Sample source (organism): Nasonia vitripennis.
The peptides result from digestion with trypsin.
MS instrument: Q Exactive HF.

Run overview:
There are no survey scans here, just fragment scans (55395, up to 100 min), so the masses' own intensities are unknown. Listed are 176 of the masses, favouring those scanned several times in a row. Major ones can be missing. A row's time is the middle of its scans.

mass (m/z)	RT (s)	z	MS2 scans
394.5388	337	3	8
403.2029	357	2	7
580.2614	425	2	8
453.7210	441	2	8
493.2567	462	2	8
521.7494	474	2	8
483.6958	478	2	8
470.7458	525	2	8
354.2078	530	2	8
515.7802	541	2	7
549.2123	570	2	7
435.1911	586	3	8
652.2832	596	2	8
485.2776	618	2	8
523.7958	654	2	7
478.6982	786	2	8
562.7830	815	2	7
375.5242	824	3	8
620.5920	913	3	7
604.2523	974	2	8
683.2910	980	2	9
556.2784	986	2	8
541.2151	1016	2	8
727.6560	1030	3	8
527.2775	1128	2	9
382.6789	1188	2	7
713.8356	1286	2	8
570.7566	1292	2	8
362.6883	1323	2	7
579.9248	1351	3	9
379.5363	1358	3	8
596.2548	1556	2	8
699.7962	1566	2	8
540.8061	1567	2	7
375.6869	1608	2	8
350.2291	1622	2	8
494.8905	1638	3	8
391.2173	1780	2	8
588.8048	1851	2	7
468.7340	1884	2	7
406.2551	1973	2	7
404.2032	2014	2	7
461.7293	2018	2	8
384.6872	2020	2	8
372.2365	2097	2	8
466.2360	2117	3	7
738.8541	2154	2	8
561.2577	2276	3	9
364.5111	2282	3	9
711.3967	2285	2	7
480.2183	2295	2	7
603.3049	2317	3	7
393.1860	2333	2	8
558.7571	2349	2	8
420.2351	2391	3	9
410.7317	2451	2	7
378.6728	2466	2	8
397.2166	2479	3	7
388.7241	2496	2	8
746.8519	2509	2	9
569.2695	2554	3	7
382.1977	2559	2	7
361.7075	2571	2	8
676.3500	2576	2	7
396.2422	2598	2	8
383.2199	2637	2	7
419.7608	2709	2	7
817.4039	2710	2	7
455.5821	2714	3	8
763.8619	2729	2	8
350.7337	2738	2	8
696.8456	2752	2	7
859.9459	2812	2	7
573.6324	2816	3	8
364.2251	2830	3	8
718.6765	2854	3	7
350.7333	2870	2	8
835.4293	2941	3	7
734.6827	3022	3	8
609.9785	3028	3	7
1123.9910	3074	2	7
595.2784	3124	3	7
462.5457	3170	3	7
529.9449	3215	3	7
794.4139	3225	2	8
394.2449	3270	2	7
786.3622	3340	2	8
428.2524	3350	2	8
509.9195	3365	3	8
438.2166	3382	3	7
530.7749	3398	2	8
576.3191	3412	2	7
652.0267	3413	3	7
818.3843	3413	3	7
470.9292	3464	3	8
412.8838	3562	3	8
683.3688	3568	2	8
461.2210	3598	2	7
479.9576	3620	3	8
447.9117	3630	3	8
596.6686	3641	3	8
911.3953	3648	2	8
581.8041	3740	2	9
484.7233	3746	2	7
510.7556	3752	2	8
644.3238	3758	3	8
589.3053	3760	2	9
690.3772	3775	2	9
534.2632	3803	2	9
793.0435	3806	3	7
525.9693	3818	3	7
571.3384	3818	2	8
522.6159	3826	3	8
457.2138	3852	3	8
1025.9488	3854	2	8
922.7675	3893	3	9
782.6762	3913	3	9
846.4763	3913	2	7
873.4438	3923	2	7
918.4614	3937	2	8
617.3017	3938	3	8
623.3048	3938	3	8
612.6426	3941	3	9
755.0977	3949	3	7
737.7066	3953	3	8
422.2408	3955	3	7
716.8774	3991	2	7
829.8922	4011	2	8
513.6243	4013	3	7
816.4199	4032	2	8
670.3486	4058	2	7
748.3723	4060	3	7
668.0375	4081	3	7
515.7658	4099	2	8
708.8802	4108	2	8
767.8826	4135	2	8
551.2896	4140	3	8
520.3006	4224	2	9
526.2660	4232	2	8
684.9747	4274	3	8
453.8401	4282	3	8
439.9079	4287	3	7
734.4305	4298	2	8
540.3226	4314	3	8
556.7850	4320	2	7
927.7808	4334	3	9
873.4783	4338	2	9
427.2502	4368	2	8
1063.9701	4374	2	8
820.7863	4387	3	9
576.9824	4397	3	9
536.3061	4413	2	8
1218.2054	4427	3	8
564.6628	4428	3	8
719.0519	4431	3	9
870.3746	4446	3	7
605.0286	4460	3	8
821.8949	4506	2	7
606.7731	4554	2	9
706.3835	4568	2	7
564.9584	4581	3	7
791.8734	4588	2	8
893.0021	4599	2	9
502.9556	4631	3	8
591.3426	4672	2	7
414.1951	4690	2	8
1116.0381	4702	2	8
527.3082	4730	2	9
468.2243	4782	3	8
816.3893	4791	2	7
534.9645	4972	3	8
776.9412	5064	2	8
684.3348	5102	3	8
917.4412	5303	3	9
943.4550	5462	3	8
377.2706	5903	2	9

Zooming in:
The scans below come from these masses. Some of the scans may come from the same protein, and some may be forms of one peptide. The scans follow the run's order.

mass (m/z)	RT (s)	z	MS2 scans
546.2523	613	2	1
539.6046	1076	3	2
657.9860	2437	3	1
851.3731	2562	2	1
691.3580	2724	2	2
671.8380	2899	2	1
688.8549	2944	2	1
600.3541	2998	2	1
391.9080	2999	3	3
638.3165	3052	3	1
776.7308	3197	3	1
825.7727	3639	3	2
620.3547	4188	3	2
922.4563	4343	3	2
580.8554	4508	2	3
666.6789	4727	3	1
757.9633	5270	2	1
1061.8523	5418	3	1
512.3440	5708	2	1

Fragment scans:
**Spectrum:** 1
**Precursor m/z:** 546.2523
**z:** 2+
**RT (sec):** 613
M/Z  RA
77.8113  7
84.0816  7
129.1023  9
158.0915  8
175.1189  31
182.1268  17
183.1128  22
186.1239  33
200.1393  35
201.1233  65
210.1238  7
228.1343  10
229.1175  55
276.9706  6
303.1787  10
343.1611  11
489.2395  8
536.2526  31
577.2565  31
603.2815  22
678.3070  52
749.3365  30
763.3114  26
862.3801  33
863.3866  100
Identified fragments:
* 175.1189 = y1 +R
* 577.2565 = y5
* 678.3070 = y6 +T
* 749.3365 = y7 +A
* 863.3866 = y8 +N
* 229.1175 = b2 +VE
* 343.1611 = b3 +N
* 158.0915 = y1-NH3
* 201.1233 = a2
Candidate: VENATSEADR (99%)
Likely co-fragmented peptide: QVVC[Carbamidomethyl]NGEQR/2 at m/z 545.26, with b2 228.1343, y2 303.1787, y4 489.2395, y5 603.2815, y6 763.3114, y7 862.3801

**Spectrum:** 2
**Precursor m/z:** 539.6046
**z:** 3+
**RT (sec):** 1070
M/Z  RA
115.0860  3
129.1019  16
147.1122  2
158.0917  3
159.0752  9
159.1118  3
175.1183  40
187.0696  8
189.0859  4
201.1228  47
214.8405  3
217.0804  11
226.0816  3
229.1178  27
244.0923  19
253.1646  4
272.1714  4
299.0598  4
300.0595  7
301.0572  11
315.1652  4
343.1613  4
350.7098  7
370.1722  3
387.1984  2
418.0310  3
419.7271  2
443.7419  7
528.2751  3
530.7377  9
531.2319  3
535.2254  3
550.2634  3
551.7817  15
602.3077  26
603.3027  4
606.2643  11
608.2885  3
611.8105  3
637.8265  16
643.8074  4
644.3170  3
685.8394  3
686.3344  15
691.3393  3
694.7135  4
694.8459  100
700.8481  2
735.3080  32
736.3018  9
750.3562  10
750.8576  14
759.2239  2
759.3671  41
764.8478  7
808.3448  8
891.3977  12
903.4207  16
Compared with scan 1, this peptide measures about 525.30 Da heavier. The peaks in common include scan 1's b2, b3 and y1.
Identified fragments:
* 175.1183 = y1 +R
* 350.7098 = y5++
* 443.7419 = y7++ +AD
* 551.7817 = y9++ +SE
* 602.3077 = y10++ +T
* 637.8265 = y11++ +A
* 694.8459 = y12++ +N
* 759.3671 = y13++ +E
* 229.1178 = b2 +VE
* 343.1613 = b3 +N
* 158.0917 = y1-NH3
* 685.8394 = y12-H2O++
* 686.3344 = y12-NH3++
* 750.3562 = y13-H2O++
* 750.8576 = y13-NH3++
* 201.1228 = a2
* 315.1652 = a3
* 159.0752 = int. AD-CO
* 187.0696 = int. AD
* 189.0859 = int. TS
* 217.0804 = int. SE
* 226.0816 = int. EN-H2O
* 244.0923 = int. EN
Candidate: VENATSEADRQQLR (99%)

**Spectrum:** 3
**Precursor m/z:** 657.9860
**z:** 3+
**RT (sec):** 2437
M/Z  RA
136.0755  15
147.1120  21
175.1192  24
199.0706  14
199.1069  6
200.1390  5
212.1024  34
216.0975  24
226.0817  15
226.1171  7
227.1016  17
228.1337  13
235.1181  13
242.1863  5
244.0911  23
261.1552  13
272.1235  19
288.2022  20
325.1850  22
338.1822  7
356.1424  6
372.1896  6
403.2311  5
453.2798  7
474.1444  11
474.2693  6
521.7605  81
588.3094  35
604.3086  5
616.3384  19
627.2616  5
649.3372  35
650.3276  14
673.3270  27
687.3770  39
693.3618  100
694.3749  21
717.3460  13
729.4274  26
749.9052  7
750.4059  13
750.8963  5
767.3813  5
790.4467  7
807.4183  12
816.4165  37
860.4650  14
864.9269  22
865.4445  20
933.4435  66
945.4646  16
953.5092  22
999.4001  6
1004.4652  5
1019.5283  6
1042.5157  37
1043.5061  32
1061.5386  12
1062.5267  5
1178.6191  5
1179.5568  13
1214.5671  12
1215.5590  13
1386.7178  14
Identified fragments:
* 147.1120 = y1 +K
* 673.3270 = y5
* 933.4435 = y7 +PY
* 1061.5386 = y8 +K
* 693.3618 = y11++ +PNI
* 749.9052 = y12++ +I
* 807.4183 = y13++ +D
* 864.9269 = y14++ +D
* 244.0911 = b2 +NE
* 474.1444 = b4 +DD
* 226.0817 = b2-H2O
* 216.0975 = a2
* 325.1850 = int. IPN
* 453.2798 = int. PNIK
* 136.0755 = imm(Y)
Candidate: NEDDIPNIKPYPYHEK (99%)
Likely co-fragmented peptide: VGDPEEVNALDR/2 at m/z 657.32, with y1 175.1192, b3 272.1235, y3 403.2311, y5 588.3094, b6 627.2616, y6 687.3770, y7 816.4165, y8 945.4646, y9 1042.5157, y11 1214.5671

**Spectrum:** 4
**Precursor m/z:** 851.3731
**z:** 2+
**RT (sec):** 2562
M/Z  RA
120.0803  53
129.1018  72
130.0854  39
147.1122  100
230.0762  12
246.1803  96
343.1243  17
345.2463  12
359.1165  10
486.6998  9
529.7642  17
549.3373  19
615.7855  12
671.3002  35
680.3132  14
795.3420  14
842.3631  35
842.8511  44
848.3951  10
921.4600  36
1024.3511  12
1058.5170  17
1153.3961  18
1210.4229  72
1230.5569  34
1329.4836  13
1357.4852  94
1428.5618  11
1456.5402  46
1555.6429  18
Identified fragments:
* 147.1122 = y1 +K
* 246.1803 = y2 +V
* 345.2463 = y3 +V
* 549.3373 = y5 +GF
* 921.4600 = y8 +NEE
* 1058.5170 = y9 +H
* 529.7642 = y9++
* 1230.5569 = y11 +GD
* 615.7855 = y11++
* 680.3132 = y12++ +E
* 343.1243 = b3 +[Acetyl]-AND
* 1024.3511 = b9
* 1153.3961 = b10 +E
* 1210.4229 = b11 +G
* 1357.4852 = b12 +F
* 1456.5402 = b13 +V
* 1555.6429 = b14 +V
* 129.1018 = y1-H2O
* 130.0854 = y1-NH3
* 671.3002 = y12-H2O++
* 1329.4836 = a12
* 1428.5618 = a13
* 842.3631 = prec-H2O++
* 842.8511 = prec-NH3++
* 230.0762 = int. ND
* 359.1165 = int. NDE
* 120.0803 = imm(F)
Candidate: [Acetyl]-ANDEGDHNEEGFVVK (99%)

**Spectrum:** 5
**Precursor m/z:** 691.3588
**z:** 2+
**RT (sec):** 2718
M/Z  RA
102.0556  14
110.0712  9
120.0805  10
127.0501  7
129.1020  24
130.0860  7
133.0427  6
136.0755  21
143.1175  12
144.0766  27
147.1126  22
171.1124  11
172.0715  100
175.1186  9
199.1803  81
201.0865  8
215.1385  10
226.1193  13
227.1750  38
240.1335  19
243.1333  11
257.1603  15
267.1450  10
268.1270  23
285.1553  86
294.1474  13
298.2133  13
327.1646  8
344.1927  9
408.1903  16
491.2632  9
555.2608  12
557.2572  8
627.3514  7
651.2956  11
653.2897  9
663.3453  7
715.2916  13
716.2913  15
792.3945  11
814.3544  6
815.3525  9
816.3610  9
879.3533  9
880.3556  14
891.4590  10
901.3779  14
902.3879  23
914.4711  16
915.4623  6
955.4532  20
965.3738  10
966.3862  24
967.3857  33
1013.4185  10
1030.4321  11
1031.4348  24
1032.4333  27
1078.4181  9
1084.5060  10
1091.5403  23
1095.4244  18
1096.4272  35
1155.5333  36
Identified fragments:
* 147.1126 = y1 +K
* 663.3453 = y5
* 792.3945 = y6 +E
* 955.4532 = y7 +Y
* 1084.5060 = y8 +E
* 1155.5333 = y9 +A
* 227.1750 = b2 +II
* 298.2133 = b3 +A
* 129.1020 = y1-H2O
* 130.0860 = y1-NH3
* 257.1603 = y2-H2O
* 891.4590 = y7-CH4SO
* 1091.5403 = y9-CH4SO
* 199.1803 = a2
* 102.0556 = imm(E)
* 136.0755 = imm(Y)
Candidate: IIAEYEQM[Oxidation]LQK (99%)
Likely co-fragmented peptide: NGLESYC[Carbamidomethyl]FNM[Oxidation]K/2 at m/z 689.79, with b2 172.0715, b3 285.1553, y2 294.1474, y3 408.1903, y4 555.2608, y5 715.2916

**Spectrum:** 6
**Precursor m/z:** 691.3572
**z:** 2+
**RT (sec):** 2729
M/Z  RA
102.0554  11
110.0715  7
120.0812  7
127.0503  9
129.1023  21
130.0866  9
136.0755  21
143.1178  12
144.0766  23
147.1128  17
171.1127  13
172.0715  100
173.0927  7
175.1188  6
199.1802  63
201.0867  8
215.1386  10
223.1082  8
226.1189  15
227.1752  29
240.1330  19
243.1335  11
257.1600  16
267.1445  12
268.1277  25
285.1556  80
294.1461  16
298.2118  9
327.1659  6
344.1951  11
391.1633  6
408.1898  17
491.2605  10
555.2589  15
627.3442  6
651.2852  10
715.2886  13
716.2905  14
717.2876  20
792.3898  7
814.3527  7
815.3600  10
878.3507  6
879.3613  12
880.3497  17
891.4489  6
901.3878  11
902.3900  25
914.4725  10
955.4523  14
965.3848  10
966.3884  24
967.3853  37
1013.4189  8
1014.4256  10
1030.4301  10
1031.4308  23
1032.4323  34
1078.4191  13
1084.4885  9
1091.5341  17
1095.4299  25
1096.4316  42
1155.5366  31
Same precursor as scan 5 and at about the same time. Shared peaks include scan 5's b2, b3, y1, y6, y7, y8 and y9.
Identified fragments:
* 147.1128 = y1 +K
* 792.3898 = y6
* 955.4523 = y7 +Y
* 1084.4885 = y8 +E
* 1155.5366 = y9 +A
* 227.1752 = b2 +II
* 298.2118 = b3 +A
* 129.1023 = y1-H2O
* 130.0866 = y1-NH3
* 257.1600 = y2-H2O
* 891.4489 = y7-CH4SO
* 1091.5341 = y9-CH4SO
* 199.1802 = a2
* 102.0554 = imm(E)
* 136.0755 = imm(Y)
Candidate: IIAEYEQM[Oxidation]LQK (99%)
Likely co-fragmented peptide: NGLESYC[Carbamidomethyl]FNM[Oxidation]K/2 at m/z 689.79, with b2 172.0715, b3 285.1556, y2 294.1461, y3 408.1898, y4 555.2589, y5 715.2886, y6 878.3507, y7 965.3848

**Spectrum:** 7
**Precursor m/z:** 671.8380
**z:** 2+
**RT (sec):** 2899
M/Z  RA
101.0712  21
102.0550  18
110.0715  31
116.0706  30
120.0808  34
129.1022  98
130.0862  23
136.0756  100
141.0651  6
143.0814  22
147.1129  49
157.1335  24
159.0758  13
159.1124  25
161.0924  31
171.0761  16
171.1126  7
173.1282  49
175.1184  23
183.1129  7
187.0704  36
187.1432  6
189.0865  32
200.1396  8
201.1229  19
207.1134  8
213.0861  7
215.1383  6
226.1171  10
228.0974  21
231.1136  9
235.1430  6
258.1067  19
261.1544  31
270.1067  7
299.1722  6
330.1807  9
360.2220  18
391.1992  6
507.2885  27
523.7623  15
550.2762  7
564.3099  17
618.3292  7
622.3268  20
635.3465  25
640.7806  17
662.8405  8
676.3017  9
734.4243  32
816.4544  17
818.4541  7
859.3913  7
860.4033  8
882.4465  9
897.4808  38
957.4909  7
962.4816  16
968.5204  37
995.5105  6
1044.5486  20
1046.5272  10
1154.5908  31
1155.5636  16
Identified fragments:
* 147.1129 = y1 +K
* 261.1544 = y2 +N
* 360.2220 = y3 +V
* 507.2885 = y4 +F
* 635.3465 = y5 +Q
* 734.4243 = y6 +V
* 897.4808 = y7 +Y
* 968.5204 = y8 +A
* 1154.5908 = y10 +GE
* 189.0865 = b2 +ST
* 129.1022 = y1-H2O
* 130.0862 = y1-NH3
* 618.3292 = y5-NH3
* 171.0761 = b2-H2O
* 228.0974 = b3-H2O
* 161.0924 = a2
* 662.8405 = prec-H2O++
* 141.0651 = int. TG-H2O
* 159.0758 = int. TG
* 187.0704 = int. GE
* 258.1067 = int. GEA
* 391.1992 = int. YVQ
* 101.0712 = imm(Q)
* 102.0550 = imm(E)
* 120.0808 = imm(F)
* 136.0756 = imm(Y)
Candidate: STGEAYVQFVNK (99%)

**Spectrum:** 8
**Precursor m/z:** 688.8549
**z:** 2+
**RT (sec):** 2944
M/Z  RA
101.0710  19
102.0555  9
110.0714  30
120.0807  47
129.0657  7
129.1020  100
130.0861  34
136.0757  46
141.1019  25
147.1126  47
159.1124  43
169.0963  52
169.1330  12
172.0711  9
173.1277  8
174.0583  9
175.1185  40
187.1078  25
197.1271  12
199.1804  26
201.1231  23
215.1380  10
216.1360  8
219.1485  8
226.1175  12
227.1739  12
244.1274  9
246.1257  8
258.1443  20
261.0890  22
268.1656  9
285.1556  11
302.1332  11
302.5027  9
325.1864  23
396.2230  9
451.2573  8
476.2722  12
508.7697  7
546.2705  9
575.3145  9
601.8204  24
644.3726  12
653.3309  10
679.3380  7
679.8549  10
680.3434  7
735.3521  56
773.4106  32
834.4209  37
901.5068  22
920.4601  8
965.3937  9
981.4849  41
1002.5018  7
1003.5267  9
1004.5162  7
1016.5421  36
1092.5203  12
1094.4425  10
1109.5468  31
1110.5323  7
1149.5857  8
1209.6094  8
Identified fragments:
* 147.1126 = y1 +K
* 476.2722 = y4 +SIE
* 735.3521 = y7 +GSD
* 834.4209 = y8 +V
* 981.4849 = y9 +F
* 1109.5468 = y10 +Q
* 653.3309 = y12++ +PV
* 169.0963 = b2 +AP
* 268.1656 = b3 +V
* 396.2230 = b4 +Q
* 129.1020 = y1-H2O
* 130.0861 = y1-NH3
* 258.1443 = y2-H2O
* 1092.5203 = y10-NH3
* 546.2705 = y10-H2O++
* 141.1019 = a2
* 679.8549 = prec-H2O++
* 680.3434 = prec-NH3++
* 226.1175 = int. VGS-H2O
* 244.1274 = int. VGS
* 325.1864 = int. PVQ
* 101.0710 = imm(Q)
* 102.0555 = imm(E)
* 120.0807 = imm(F)
Candidate: APVQFVGSDSIEK (99%)

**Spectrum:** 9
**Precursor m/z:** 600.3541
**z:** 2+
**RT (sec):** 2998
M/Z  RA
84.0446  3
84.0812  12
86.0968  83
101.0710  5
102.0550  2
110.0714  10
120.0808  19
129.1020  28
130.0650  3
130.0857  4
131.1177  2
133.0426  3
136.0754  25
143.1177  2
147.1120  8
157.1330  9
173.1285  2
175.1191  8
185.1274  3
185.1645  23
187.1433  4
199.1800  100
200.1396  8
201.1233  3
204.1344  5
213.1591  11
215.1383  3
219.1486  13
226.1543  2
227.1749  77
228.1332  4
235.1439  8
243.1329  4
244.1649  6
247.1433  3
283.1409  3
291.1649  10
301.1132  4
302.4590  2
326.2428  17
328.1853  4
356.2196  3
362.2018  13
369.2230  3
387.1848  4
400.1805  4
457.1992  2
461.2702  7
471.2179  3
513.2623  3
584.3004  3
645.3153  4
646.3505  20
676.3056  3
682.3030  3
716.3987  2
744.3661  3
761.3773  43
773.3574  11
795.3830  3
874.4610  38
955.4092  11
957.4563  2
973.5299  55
Identified fragments:
* 147.1120 = y1 +K
* 204.1344 = y2 +G
* 291.1649 = y3 +S
* 362.2018 = y4 +A
* 461.2702 = y5 +V
* 646.3505 = y7 +GQ
* 761.3773 = y8 +D
* 874.4610 = y9 +I
* 973.5299 = y10 +V
* 227.1749 = b2 +LI
* 326.2428 = b3 +V
* 129.1020 = y1-H2O
* 130.0857 = y1-NH3
* 199.1800 = a2
* 185.1645 = int. IV-CO
* 200.1396 = int. QV-CO
* 213.1591 = int. IV
* 228.1332 = int. QV
* 301.1132 = int. DGQ
* 328.1853 = int. VID
* 400.1805 = int. DGQV
* 84.0446 = imm(Q-NH3)
* 84.0812 = imm(K-NH3)
* 86.0968 = imm(L/I)
* 101.0710 = imm(Q)
Candidate: LIVIDGQVASGK (99%)

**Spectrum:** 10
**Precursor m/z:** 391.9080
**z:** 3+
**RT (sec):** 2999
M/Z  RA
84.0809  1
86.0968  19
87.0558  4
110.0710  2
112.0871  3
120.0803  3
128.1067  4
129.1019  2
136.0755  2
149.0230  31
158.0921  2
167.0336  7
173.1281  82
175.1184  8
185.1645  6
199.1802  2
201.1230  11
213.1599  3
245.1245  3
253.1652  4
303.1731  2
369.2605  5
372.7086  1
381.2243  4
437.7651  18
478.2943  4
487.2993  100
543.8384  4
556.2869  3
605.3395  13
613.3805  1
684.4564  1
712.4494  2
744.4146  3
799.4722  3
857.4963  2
Identified fragments:
* 175.1184 = y1 +R
* 605.3395 = y5
* 303.1731 = y5++
* 381.2243 = y6++ +R
* 437.7651 = y7++ +L
* 487.2993 = y8++ +V
* 543.8384 = y9++ +I
* 201.1230 = b2 +SI
* 158.0921 = y1-NH3
* 245.1245 = y2-NH3
* 744.4146 = y6-NH3
* 372.7086 = y6-NH3++
* 857.4963 = y7-NH3
* 478.2943 = y8-H2O++
* 173.1281 = a2
* 185.1645 = int. IV-CO
* 213.1599 = int. IV
* 369.2605 = int. VLR
* 86.0968 = imm(L/I)
* 112.0871 = imm(R-NH3)
* 120.0803 = imm(F)
Candidate: SIVLRPFVSR (99%)

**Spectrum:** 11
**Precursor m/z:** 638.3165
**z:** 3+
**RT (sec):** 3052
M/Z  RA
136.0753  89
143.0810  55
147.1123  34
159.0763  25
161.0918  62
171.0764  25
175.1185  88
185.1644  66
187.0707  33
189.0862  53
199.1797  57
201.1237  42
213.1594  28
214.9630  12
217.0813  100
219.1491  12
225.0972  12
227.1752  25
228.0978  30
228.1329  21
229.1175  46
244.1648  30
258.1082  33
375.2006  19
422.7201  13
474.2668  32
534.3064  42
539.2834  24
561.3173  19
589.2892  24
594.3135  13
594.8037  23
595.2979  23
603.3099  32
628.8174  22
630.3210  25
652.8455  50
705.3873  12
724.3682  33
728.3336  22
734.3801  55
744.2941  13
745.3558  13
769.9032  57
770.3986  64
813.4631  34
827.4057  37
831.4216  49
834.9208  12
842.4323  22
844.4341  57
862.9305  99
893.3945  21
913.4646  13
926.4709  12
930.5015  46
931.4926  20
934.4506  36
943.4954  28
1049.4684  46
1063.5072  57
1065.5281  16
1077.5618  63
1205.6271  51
Compared with scan 7, this peptide measures about 570.27 Da heavier. Recurring here: that scan's b2. Shifted by that mass: that scan's y2 to 831.4216 (y7 here), y3 to 930.5015 (y8 here), y4 to 1077.5618 (y9 here), y5 to 1205.6271 (y10 here).
Identified fragments:
* 175.1185 = y1 +R
* 375.2006 = y3 +AE
* 474.2668 = y4 +V
* 589.2892 = y5 +D
* 831.4216 = y7 +NK
* 930.5015 = y8 +V
* 1077.5618 = y9 +F
* 539.2834 = y9++
* 1205.6271 = y10 +Q
* 603.3099 = y10++
* 652.8455 = y11++ +V
* 734.3801 = y12++ +Y
* 769.9032 = y13++ +A
* 862.9305 = y15++ +GE
* 913.4646 = y16++ +T
* 189.0862 = b2 +ST
* 594.3135 = y10-H2O++
* 594.8037 = y10-NH3++
* 171.0764 = b2-H2O
* 228.0978 = b3-H2O
* 161.0918 = a2
* 159.0763 = int. TG
* 187.0707 = int. GE
* 228.1329 = int. VQ
* 258.1082 = int. GEA
* 136.0753 = imm(Y)
* 770.3986 = y13++ 13C
Candidate: STGEAYVQFVNKDVAER (99%)

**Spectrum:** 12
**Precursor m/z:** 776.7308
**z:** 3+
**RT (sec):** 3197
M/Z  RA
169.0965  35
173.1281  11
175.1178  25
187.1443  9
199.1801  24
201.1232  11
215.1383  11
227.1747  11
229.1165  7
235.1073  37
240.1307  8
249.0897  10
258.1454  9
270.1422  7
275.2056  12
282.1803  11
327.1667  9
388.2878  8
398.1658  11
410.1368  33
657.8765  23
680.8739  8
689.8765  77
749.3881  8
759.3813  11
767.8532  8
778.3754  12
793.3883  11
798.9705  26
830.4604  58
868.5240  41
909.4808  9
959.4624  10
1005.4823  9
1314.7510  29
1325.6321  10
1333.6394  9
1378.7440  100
Identified fragments:
* 275.2056 = y2 +KK
* 388.2878 = y3 +I
* 1378.7440 = y12
* 689.8765 = y12++
* 830.4604 = y15++ +PAI
* 410.1368 = b3 +DFM[Oxidation]
* 1314.7510 = y12-CH4SO
* 657.8765 = y12-CH4SO++
* 680.8739 = y12-H2O++
* 235.1073 = a2
* 169.0965 = int. PA
* 249.0897 = int. M[Oxidation]T
* 270.1422 = int. TPA
* 282.1803 = int. PAI
* 327.1667 = int. GTPA
* 398.1658 = int. PGNE
Candidate: DFM[Oxidation]TGTPAIPGNELPM[Oxidation]HVIKK (90%)

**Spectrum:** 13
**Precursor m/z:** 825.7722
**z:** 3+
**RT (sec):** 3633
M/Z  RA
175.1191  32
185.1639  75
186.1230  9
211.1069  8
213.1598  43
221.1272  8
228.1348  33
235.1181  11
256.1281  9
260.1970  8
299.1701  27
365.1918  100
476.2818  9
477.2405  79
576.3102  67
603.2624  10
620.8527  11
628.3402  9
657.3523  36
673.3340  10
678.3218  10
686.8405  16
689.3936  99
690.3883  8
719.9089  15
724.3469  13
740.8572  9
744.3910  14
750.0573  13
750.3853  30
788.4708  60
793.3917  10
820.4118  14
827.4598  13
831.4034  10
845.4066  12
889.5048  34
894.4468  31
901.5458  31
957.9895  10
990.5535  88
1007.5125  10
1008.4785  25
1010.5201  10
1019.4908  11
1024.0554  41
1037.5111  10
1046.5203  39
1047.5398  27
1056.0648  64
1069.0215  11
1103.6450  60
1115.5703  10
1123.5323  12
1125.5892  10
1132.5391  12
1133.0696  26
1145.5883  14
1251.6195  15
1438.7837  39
Identified fragments:
* 175.1191 = y1 +R
* 476.2818 = y4 +STL
* 889.5048 = y8
* 990.5535 = y9 +T
* 1103.6450 = y10 +L
* 620.8527 = y11++ +H
* 1438.7837 = y13 +PT
* 719.9089 = y13++
* 957.9895 = y17++
* 1056.0648 = y19++ +PV
* 228.1348 = b2 +VQ
* 365.1918 = b3 +H
* 1037.5111 = b9
* 686.8405 = b12++ +PTH
* 894.4468 = b16++
* 186.1230 = y3-H2O++
* 1047.5398 = y19-NH3++
* 1115.5703 = y20-H2O++
* 211.1069 = b2-NH3
* 1019.4908 = b9-H2O
* 678.3218 = b12-NH3++
Candidate: VQHPVM[Oxidation]DITPTHLTSNVISTLR (99%)

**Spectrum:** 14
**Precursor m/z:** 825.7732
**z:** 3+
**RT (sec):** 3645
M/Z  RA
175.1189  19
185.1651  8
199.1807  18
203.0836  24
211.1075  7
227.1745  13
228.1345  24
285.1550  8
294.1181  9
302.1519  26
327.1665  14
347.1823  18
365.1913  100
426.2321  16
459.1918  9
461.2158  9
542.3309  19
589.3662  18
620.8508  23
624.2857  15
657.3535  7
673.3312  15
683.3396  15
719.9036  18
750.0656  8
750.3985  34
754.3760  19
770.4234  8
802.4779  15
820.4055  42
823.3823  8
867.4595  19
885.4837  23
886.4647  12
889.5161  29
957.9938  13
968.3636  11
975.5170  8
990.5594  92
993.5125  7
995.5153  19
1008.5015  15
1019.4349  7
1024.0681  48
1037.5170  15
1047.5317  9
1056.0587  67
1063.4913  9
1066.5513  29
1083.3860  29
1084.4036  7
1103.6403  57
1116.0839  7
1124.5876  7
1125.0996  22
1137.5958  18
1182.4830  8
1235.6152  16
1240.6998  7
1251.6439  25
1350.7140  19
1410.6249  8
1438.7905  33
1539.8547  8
Same precursor as scan 13 and at about the same time. The peaks in common include scan 13's y8, y9, y10, y11++, y13, y13++, y17++ and y19++.
Identified fragments:
* 175.1189 = y1 +R
* 589.3662 = y5
* 802.4779 = y7 +NV
* 889.5161 = y8 +S
* 990.5594 = y9 +T
* 1103.6403 = y10 +L
* 1240.6998 = y11 +H
* 620.8508 = y11++
* 1438.7905 = y13 +PT
* 719.9036 = y13++
* 1539.8547 = y14 +T
* 770.4234 = y14++
* 957.9938 = y17++ +M[Oxidation]DI
* 1056.0587 = y19++ +PV
* 1124.5876 = y20++ +H
* 750.0656 = y20+++
* 228.1345 = b2 +VQ
* 365.1913 = b3 +H
* 823.3823 = b7
* 1037.5170 = b9 +IT
* 1235.6152 = b11 +PT
* 1024.0681 = y19-CH4SO++
* 1047.5317 = y19-NH3++
* 1116.0839 = y20-NH3++
* 211.1075 = b2-NH3
* 347.1823 = b3-H2O
* 459.1918 = int. PVM[Oxidation]D
Candidate: VQHPVM[Oxidation]DITPTHLTSNVISTLR (99%)

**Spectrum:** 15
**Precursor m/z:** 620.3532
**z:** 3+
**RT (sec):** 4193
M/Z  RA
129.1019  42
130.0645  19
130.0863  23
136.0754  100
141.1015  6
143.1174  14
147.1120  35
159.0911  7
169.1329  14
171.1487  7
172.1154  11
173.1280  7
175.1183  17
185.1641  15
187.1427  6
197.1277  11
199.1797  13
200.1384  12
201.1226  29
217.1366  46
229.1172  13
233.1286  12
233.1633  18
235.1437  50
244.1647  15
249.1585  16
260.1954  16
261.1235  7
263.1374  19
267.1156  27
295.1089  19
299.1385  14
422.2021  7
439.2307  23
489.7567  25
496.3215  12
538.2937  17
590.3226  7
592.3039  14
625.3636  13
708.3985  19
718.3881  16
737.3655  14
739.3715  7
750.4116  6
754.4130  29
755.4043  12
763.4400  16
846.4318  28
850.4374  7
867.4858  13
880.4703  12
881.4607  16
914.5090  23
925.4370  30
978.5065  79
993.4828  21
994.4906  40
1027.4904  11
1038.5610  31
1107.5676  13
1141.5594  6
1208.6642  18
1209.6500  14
Identified fragments:
* 147.1120 = y1 +K
* 260.1954 = y2 +L
* 496.3215 = y4 +HV
* 625.3636 = y5 +E
* 754.4130 = y6 +E
* 867.4858 = y7 +L
* 1038.5610 = y9 +GN
* 1208.6642 = y11 +GI
* 880.4703 = y17++
* 197.1277 = b2 +VP
* 439.2307 = b5 +AGN
* 538.2937 = b6 +V
* 708.3985 = b8 +IG
* 129.1019 = y1-H2O
* 130.0863 = y1-NH3
* 737.3655 = y6-NH3
* 422.2021 = b5-NH3
* 169.1329 = a2
Candidate: VPAGNVIGIGNLEEHVLK (99%)

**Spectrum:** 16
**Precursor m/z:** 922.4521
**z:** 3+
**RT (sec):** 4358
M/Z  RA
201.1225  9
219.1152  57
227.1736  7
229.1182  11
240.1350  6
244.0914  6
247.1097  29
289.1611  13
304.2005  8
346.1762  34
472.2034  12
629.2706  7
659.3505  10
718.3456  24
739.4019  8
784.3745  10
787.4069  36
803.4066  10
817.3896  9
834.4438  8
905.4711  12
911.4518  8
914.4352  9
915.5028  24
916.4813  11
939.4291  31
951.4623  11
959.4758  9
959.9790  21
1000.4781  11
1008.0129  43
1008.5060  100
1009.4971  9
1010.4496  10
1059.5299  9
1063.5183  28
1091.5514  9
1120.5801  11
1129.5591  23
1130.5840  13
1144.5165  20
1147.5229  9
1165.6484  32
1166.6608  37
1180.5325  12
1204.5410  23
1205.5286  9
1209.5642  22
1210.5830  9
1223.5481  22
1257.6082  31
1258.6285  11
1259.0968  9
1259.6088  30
Identified fragments: none
Candidate: no reliable match

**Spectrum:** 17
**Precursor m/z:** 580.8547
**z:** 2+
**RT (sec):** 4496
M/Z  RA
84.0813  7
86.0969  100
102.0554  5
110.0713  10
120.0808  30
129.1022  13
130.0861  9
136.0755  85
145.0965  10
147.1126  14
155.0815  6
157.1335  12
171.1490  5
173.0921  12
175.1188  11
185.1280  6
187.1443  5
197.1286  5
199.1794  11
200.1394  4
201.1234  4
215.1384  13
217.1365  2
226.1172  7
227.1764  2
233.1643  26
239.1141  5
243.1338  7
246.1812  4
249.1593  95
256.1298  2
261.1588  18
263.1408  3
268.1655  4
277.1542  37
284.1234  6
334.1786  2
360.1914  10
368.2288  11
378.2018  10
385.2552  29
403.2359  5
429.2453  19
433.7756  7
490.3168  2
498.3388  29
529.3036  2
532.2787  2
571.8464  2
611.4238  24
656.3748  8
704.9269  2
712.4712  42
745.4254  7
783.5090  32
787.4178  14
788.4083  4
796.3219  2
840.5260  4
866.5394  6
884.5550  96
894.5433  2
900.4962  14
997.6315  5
Identified fragments:
* 175.1188 = y1 +R
* 385.2552 = y3 +PI
* 498.3388 = y4 +L
* 611.4238 = y5 +L
* 712.4712 = y6 +T
* 783.5090 = y7 +A
* 884.5550 = y8 +T
* 997.6315 = y9 +L
* 277.1542 = b2 +YL
* 378.2018 = b3 +T
* 368.2288 = y3-NH3
* 866.5394 = y8-H2O
* 433.7756 = y8-H2O++
* 490.3168 = y9-H2O++
* 360.1914 = b3-H2O
* 532.2787 = b5-H2O
* 249.1593 = a2
* 571.8464 = prec-H2O++
* 145.0965 = int. TA-CO
* 155.0815 = int. TA-H2O
* 173.0921 = int. TA
* 187.1443 = int. LT-CO
* 197.1286 = int. LT-H2O
* 199.1794 = int. LL-CO
* 215.1384 = int. LT
* 227.1764 = int. LL
* 86.0969 = imm(L/I)
* 136.0755 = imm(Y)
Candidate: YLTATLLPIR (99%)

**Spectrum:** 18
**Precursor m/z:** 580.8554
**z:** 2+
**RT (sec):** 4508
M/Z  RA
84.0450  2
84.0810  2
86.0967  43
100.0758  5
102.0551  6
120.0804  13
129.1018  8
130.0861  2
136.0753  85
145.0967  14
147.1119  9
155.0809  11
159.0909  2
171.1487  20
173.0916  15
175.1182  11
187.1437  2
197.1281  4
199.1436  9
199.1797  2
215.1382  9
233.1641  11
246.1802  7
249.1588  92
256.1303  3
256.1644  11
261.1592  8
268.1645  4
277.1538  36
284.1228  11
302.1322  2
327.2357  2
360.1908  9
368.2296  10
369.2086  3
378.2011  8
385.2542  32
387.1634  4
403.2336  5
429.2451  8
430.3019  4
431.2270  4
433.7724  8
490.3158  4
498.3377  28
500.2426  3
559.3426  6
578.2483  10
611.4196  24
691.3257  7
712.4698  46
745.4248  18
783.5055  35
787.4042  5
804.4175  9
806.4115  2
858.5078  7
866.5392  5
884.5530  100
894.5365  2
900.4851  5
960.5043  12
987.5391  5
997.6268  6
Same precursor as scan 17 and at about the same time. Recurring here: that scan's b3, y1, y3, y4, y5, y6, y7 and y8.
Identified fragments:
* 175.1182 = y1 +R
* 385.2542 = y3 +PI
* 498.3377 = y4 +L
* 611.4196 = y5 +L
* 712.4698 = y6 +T
* 783.5055 = y7 +A
* 884.5530 = y8 +T
* 277.1538 = b2 +YL
* 378.2011 = b3 +T
* 368.2296 = y3-NH3
* 866.5392 = y8-H2O
* 433.7724 = y8-H2O++
* 490.3158 = y9-H2O++
* 360.1908 = b3-H2O
* 431.2270 = b4-H2O
* 249.1588 = a2
* 145.0967 = int. TA-CO
* 155.0809 = int. TA-H2O
* 173.0916 = int. TA
* 187.1437 = int. LT-CO
* 197.1281 = int. LT-H2O
* 215.1382 = int. LT
* 86.0967 = imm(L/I)
* 136.0753 = imm(Y)
Candidate: YLTATLLPIR (99%)

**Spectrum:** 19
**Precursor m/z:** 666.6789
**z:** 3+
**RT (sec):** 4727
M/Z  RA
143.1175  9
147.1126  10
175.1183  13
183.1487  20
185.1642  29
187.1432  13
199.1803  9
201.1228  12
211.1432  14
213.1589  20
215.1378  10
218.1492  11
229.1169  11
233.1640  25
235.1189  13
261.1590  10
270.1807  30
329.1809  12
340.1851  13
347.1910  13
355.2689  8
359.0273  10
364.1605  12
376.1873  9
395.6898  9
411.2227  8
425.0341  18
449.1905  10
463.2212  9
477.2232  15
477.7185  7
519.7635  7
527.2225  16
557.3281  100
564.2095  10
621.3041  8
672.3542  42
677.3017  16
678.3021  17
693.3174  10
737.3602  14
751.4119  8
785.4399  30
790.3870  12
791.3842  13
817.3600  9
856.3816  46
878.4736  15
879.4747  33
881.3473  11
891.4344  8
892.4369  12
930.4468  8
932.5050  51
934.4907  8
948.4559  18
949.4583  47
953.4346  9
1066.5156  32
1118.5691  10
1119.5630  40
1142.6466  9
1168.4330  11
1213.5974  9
Identified fragments:
* 147.1126 = y1 +K
* 218.1492 = y2 +A
* 347.1910 = y3 +E
* 557.3281 = y5 +PI
* 672.3542 = y6 +D
* 785.4399 = y7 +L
* 932.5050 = y8 +F
* 1142.6466 = y10 +PI
* 892.4369 = y15++
* 215.1378 = b2 +LT
* 693.3174 = b6
* 856.3816 = b7 +Y
* 953.4346 = b8 +P
* 477.2232 = b8++
* 1066.5156 = b9 +I
* 1213.5974 = b10 +F
* 201.1228 = y2-NH3
* 329.1809 = y3-H2O
* 187.1432 = a2
* 183.1487 = int. PI-CO
* 211.1432 = int. PI
* 229.1169 = int. LD
* 233.1640 = int. IF-CO
* 235.1189 = int. PH
* 261.1590 = int. IF
* 340.1851 = int. PIE
* 364.1605 = int. PHE
* 376.1873 = int. FLD
* 411.2227 = int. PIEA
* 527.2225 = int. PHEY
* 737.3602 = int. PHEYPI
Candidate: LTDPHEYPIFLDPIEAK (99%)
Likely co-fragmented peptide: VLGLGTLLDNC[Carbamidomethyl]R/2 at m/z 665.86, with y1 175.1183, b2 213.1589, b3 270.1807, y3 449.1905, y5 677.3017, y6 790.3870, y7 891.4344, y8 948.4559

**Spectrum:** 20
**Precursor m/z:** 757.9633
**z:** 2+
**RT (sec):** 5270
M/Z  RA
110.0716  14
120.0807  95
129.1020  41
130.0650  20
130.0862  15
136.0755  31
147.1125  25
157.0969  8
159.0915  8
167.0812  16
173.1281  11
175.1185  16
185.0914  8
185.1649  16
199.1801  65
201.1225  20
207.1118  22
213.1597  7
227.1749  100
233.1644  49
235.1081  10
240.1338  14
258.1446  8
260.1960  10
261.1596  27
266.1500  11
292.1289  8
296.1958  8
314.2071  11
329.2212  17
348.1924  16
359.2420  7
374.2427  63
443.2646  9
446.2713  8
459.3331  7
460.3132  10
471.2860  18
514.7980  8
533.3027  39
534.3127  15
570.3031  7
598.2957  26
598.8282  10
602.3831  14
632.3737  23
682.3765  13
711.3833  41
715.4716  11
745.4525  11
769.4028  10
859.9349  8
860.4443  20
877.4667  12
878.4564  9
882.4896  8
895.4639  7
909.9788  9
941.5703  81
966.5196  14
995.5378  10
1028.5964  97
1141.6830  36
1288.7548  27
Identified fragments:
* 147.1125 = y1 +K
* 260.1960 = y2 +L
* 602.3831 = y5 +TQL
* 715.4716 = y6 +L
* 941.5703 = y8 +PE
* 471.2860 = y8++
* 1028.5964 = y9 +S
* 514.7980 = y9++
* 1141.6830 = y10 +I
* 1288.7548 = y11 +F
* 227.1749 = b2 +LL
* 374.2427 = b3 +F
* 129.1020 = y1-H2O
* 130.0862 = y1-NH3
* 199.1801 = a2
* 157.0969 = int. SP-CO
* 167.0812 = int. SP-H2O
* 173.1281 = int. IS-CO
* 185.0914 = int. SP
* 201.1225 = int. IS
* 233.1644 = int. LF-CO
* 261.1596 = int. LF
* 348.1924 = int. FIS
* 682.3765 = int. PELTQL
* 120.0807 = imm(F)
Candidate: LLFISPELTQLLK (99%)

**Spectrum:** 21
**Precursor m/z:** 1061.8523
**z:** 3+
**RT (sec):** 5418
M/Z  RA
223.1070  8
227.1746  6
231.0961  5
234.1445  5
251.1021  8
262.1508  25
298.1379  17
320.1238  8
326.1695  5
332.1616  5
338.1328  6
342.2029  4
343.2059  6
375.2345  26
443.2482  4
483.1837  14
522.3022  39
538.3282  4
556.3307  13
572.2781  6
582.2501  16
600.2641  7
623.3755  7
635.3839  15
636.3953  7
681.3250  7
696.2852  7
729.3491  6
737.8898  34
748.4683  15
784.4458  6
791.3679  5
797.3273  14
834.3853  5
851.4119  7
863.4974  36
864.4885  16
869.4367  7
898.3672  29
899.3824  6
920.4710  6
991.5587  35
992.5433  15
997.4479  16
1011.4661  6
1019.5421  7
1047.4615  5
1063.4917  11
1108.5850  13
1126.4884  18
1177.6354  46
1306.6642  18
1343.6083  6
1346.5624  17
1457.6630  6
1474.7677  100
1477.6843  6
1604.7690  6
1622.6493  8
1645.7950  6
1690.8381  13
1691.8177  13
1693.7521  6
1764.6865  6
Identified fragments:
* 262.1508 = y2 +SR
* 375.2345 = y3 +L
* 522.3022 = y4 +F
* 635.3839 = y5 +L
* 748.4683 = y6 +L
* 863.4974 = y7 +D
* 991.5587 = y8 +Q
* 1177.6354 = y9 +W
* 1306.6642 = y10 +E
* 1474.7677 = y12 +PA
* 737.8898 = y12++
* 1690.8381 = y14 +SE
* 251.1021 = b2 +SY
* 338.1328 = b3 +S
* 600.2641 = b5 +YV
* 869.4367 = b8 +VGL
* 320.1238 = b3-H2O
* 483.1837 = b4-H2O
* 582.2501 = b5-H2O
* 681.3250 = b6-H2O
* 223.1070 = a2
* 227.1746 = int. LL
* 298.1379 = int. EPA
* 342.2029 = int. DLL
Candidate: SYSYVVGLSSDTSFSEPAEWQDLLFLSR (90%)

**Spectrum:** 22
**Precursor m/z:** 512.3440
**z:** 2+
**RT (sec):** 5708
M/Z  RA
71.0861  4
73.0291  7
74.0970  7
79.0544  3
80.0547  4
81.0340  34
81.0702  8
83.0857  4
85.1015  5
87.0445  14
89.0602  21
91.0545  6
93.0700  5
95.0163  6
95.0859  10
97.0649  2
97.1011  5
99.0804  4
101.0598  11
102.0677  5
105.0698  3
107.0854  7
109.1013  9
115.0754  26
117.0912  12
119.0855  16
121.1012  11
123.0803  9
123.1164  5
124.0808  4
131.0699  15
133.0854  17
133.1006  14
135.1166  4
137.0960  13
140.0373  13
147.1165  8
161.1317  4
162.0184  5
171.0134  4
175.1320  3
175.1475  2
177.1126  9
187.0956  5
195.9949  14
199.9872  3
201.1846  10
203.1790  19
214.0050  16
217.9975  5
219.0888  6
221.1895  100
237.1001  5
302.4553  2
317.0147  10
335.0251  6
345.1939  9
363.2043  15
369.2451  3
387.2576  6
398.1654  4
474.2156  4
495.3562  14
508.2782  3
Identified fragments: none
Candidate: unidentified

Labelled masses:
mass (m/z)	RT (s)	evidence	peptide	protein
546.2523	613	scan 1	VENATSEADR	GMP synthase (glutamine-hydrolyzing) (A0A7M7QSJ6)
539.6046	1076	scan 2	VENATSEADRQQLR	GMP synthase (glutamine-hydrolyzing) (A0A7M7QSJ6)
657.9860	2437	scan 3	NEDDIPNIKPYPYHEK	NADH dehydrogenase [ubiquinone] 1 alpha subcomplex subunit 10, mitochondrial (A0A7M6W8E2)
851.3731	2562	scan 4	[Acetyl]-ANDEGDHNEEGFVVK	RRM domain-containing protein (A0A7M7H952)
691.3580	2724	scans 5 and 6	IIAEYEQM[Oxidation]LQK	GMP synthase (glutamine-hydrolyzing) (A0A7M7QSJ6)
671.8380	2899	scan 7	STGEAYVQFVNK	RRM domain-containing protein (A0A7M7H952)
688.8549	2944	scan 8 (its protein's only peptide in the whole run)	APVQFVGSDSIEK	NADPH:adrenodoxin oxidoreductase, mitochondrial (A0A7M7T708) (rests on one peptide)
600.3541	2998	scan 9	LIVIDGQVASGK	NADH dehydrogenase [ubiquinone] 1 alpha subcomplex subunit 10, mitochondrial (A0A7M6W8E2)
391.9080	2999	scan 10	SIVLRPFVSR	GMP synthase (glutamine-hydrolyzing) (A0A7M7QSJ6)
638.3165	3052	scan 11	STGEAYVQFVNKDVAER	RRM domain-containing protein (A0A7M7H952)
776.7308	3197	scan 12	DFM[Oxidation]TGTPAIPGNELPM[Oxidation]HVIKK	GMP synthase (glutamine-hydrolyzing) (A0A7M7QSJ6)
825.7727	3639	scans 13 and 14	VQHPVM[Oxidation]DITPTHLTSNVISTLR	GMP synthase (glutamine-hydrolyzing) (A0A7M7QSJ6)
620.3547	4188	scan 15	VPAGNVIGIGNLEEHVLK	Tr-type G domain-containing protein (A0A7M7Q3H5)
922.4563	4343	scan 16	unassigned	-
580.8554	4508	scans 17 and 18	YLTATLLPIR	GMP synthase (glutamine-hydrolyzing) (A0A7M7QSJ6)
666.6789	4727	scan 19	LTDPHEYPIFLDPIEAK	Ubiquitin-like protease family profile domain-containing protein (A0A7M7IV45)
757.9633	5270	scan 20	LLFISPELTQLLK	Ubiquitin-like protease family profile domain-containing protein (A0A7M7IV45)
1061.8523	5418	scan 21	SYSYVVGLSSDTSFSEPAEWQDLLFLSR	GMP synthase (glutamine-hydrolyzing) (A0A7M7QSJ6)
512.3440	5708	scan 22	unassigned	-

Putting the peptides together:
- Scans 1, 2, 5, 6, 10, 12, 13, 14, 17, 18 and 21: 8 peptides of GMP synthase (glutamine-hydrolyzing) (A0A7M7QSJ6). These scans cover residues 505-515, 523-536, 543-552, 562-589, 609-630 and 675-705 of its 734 residues.
- Scans 3 and 9: 2 peptides of NADH dehydrogenase [ubiquinone] 1 alpha subcomplex subunit 10, mitochondrial (100115287, A0A7M6W8E2). These scans cover residues 44-59 and 81-92 of its 420 residues.
- Scans 4, 7 and 11: 3 peptides of RRM domain-containing protein (100115988, A0A7M7H952). These scans cover residues 2-16 and 153-169 of its 563 residues.
- Scans 19 and 20: 2 peptides of Ubiquitin-like protease family profile domain-containing protein (100121679, A0A7M7IV45). These scans cover residues 57-86 of its 220 residues.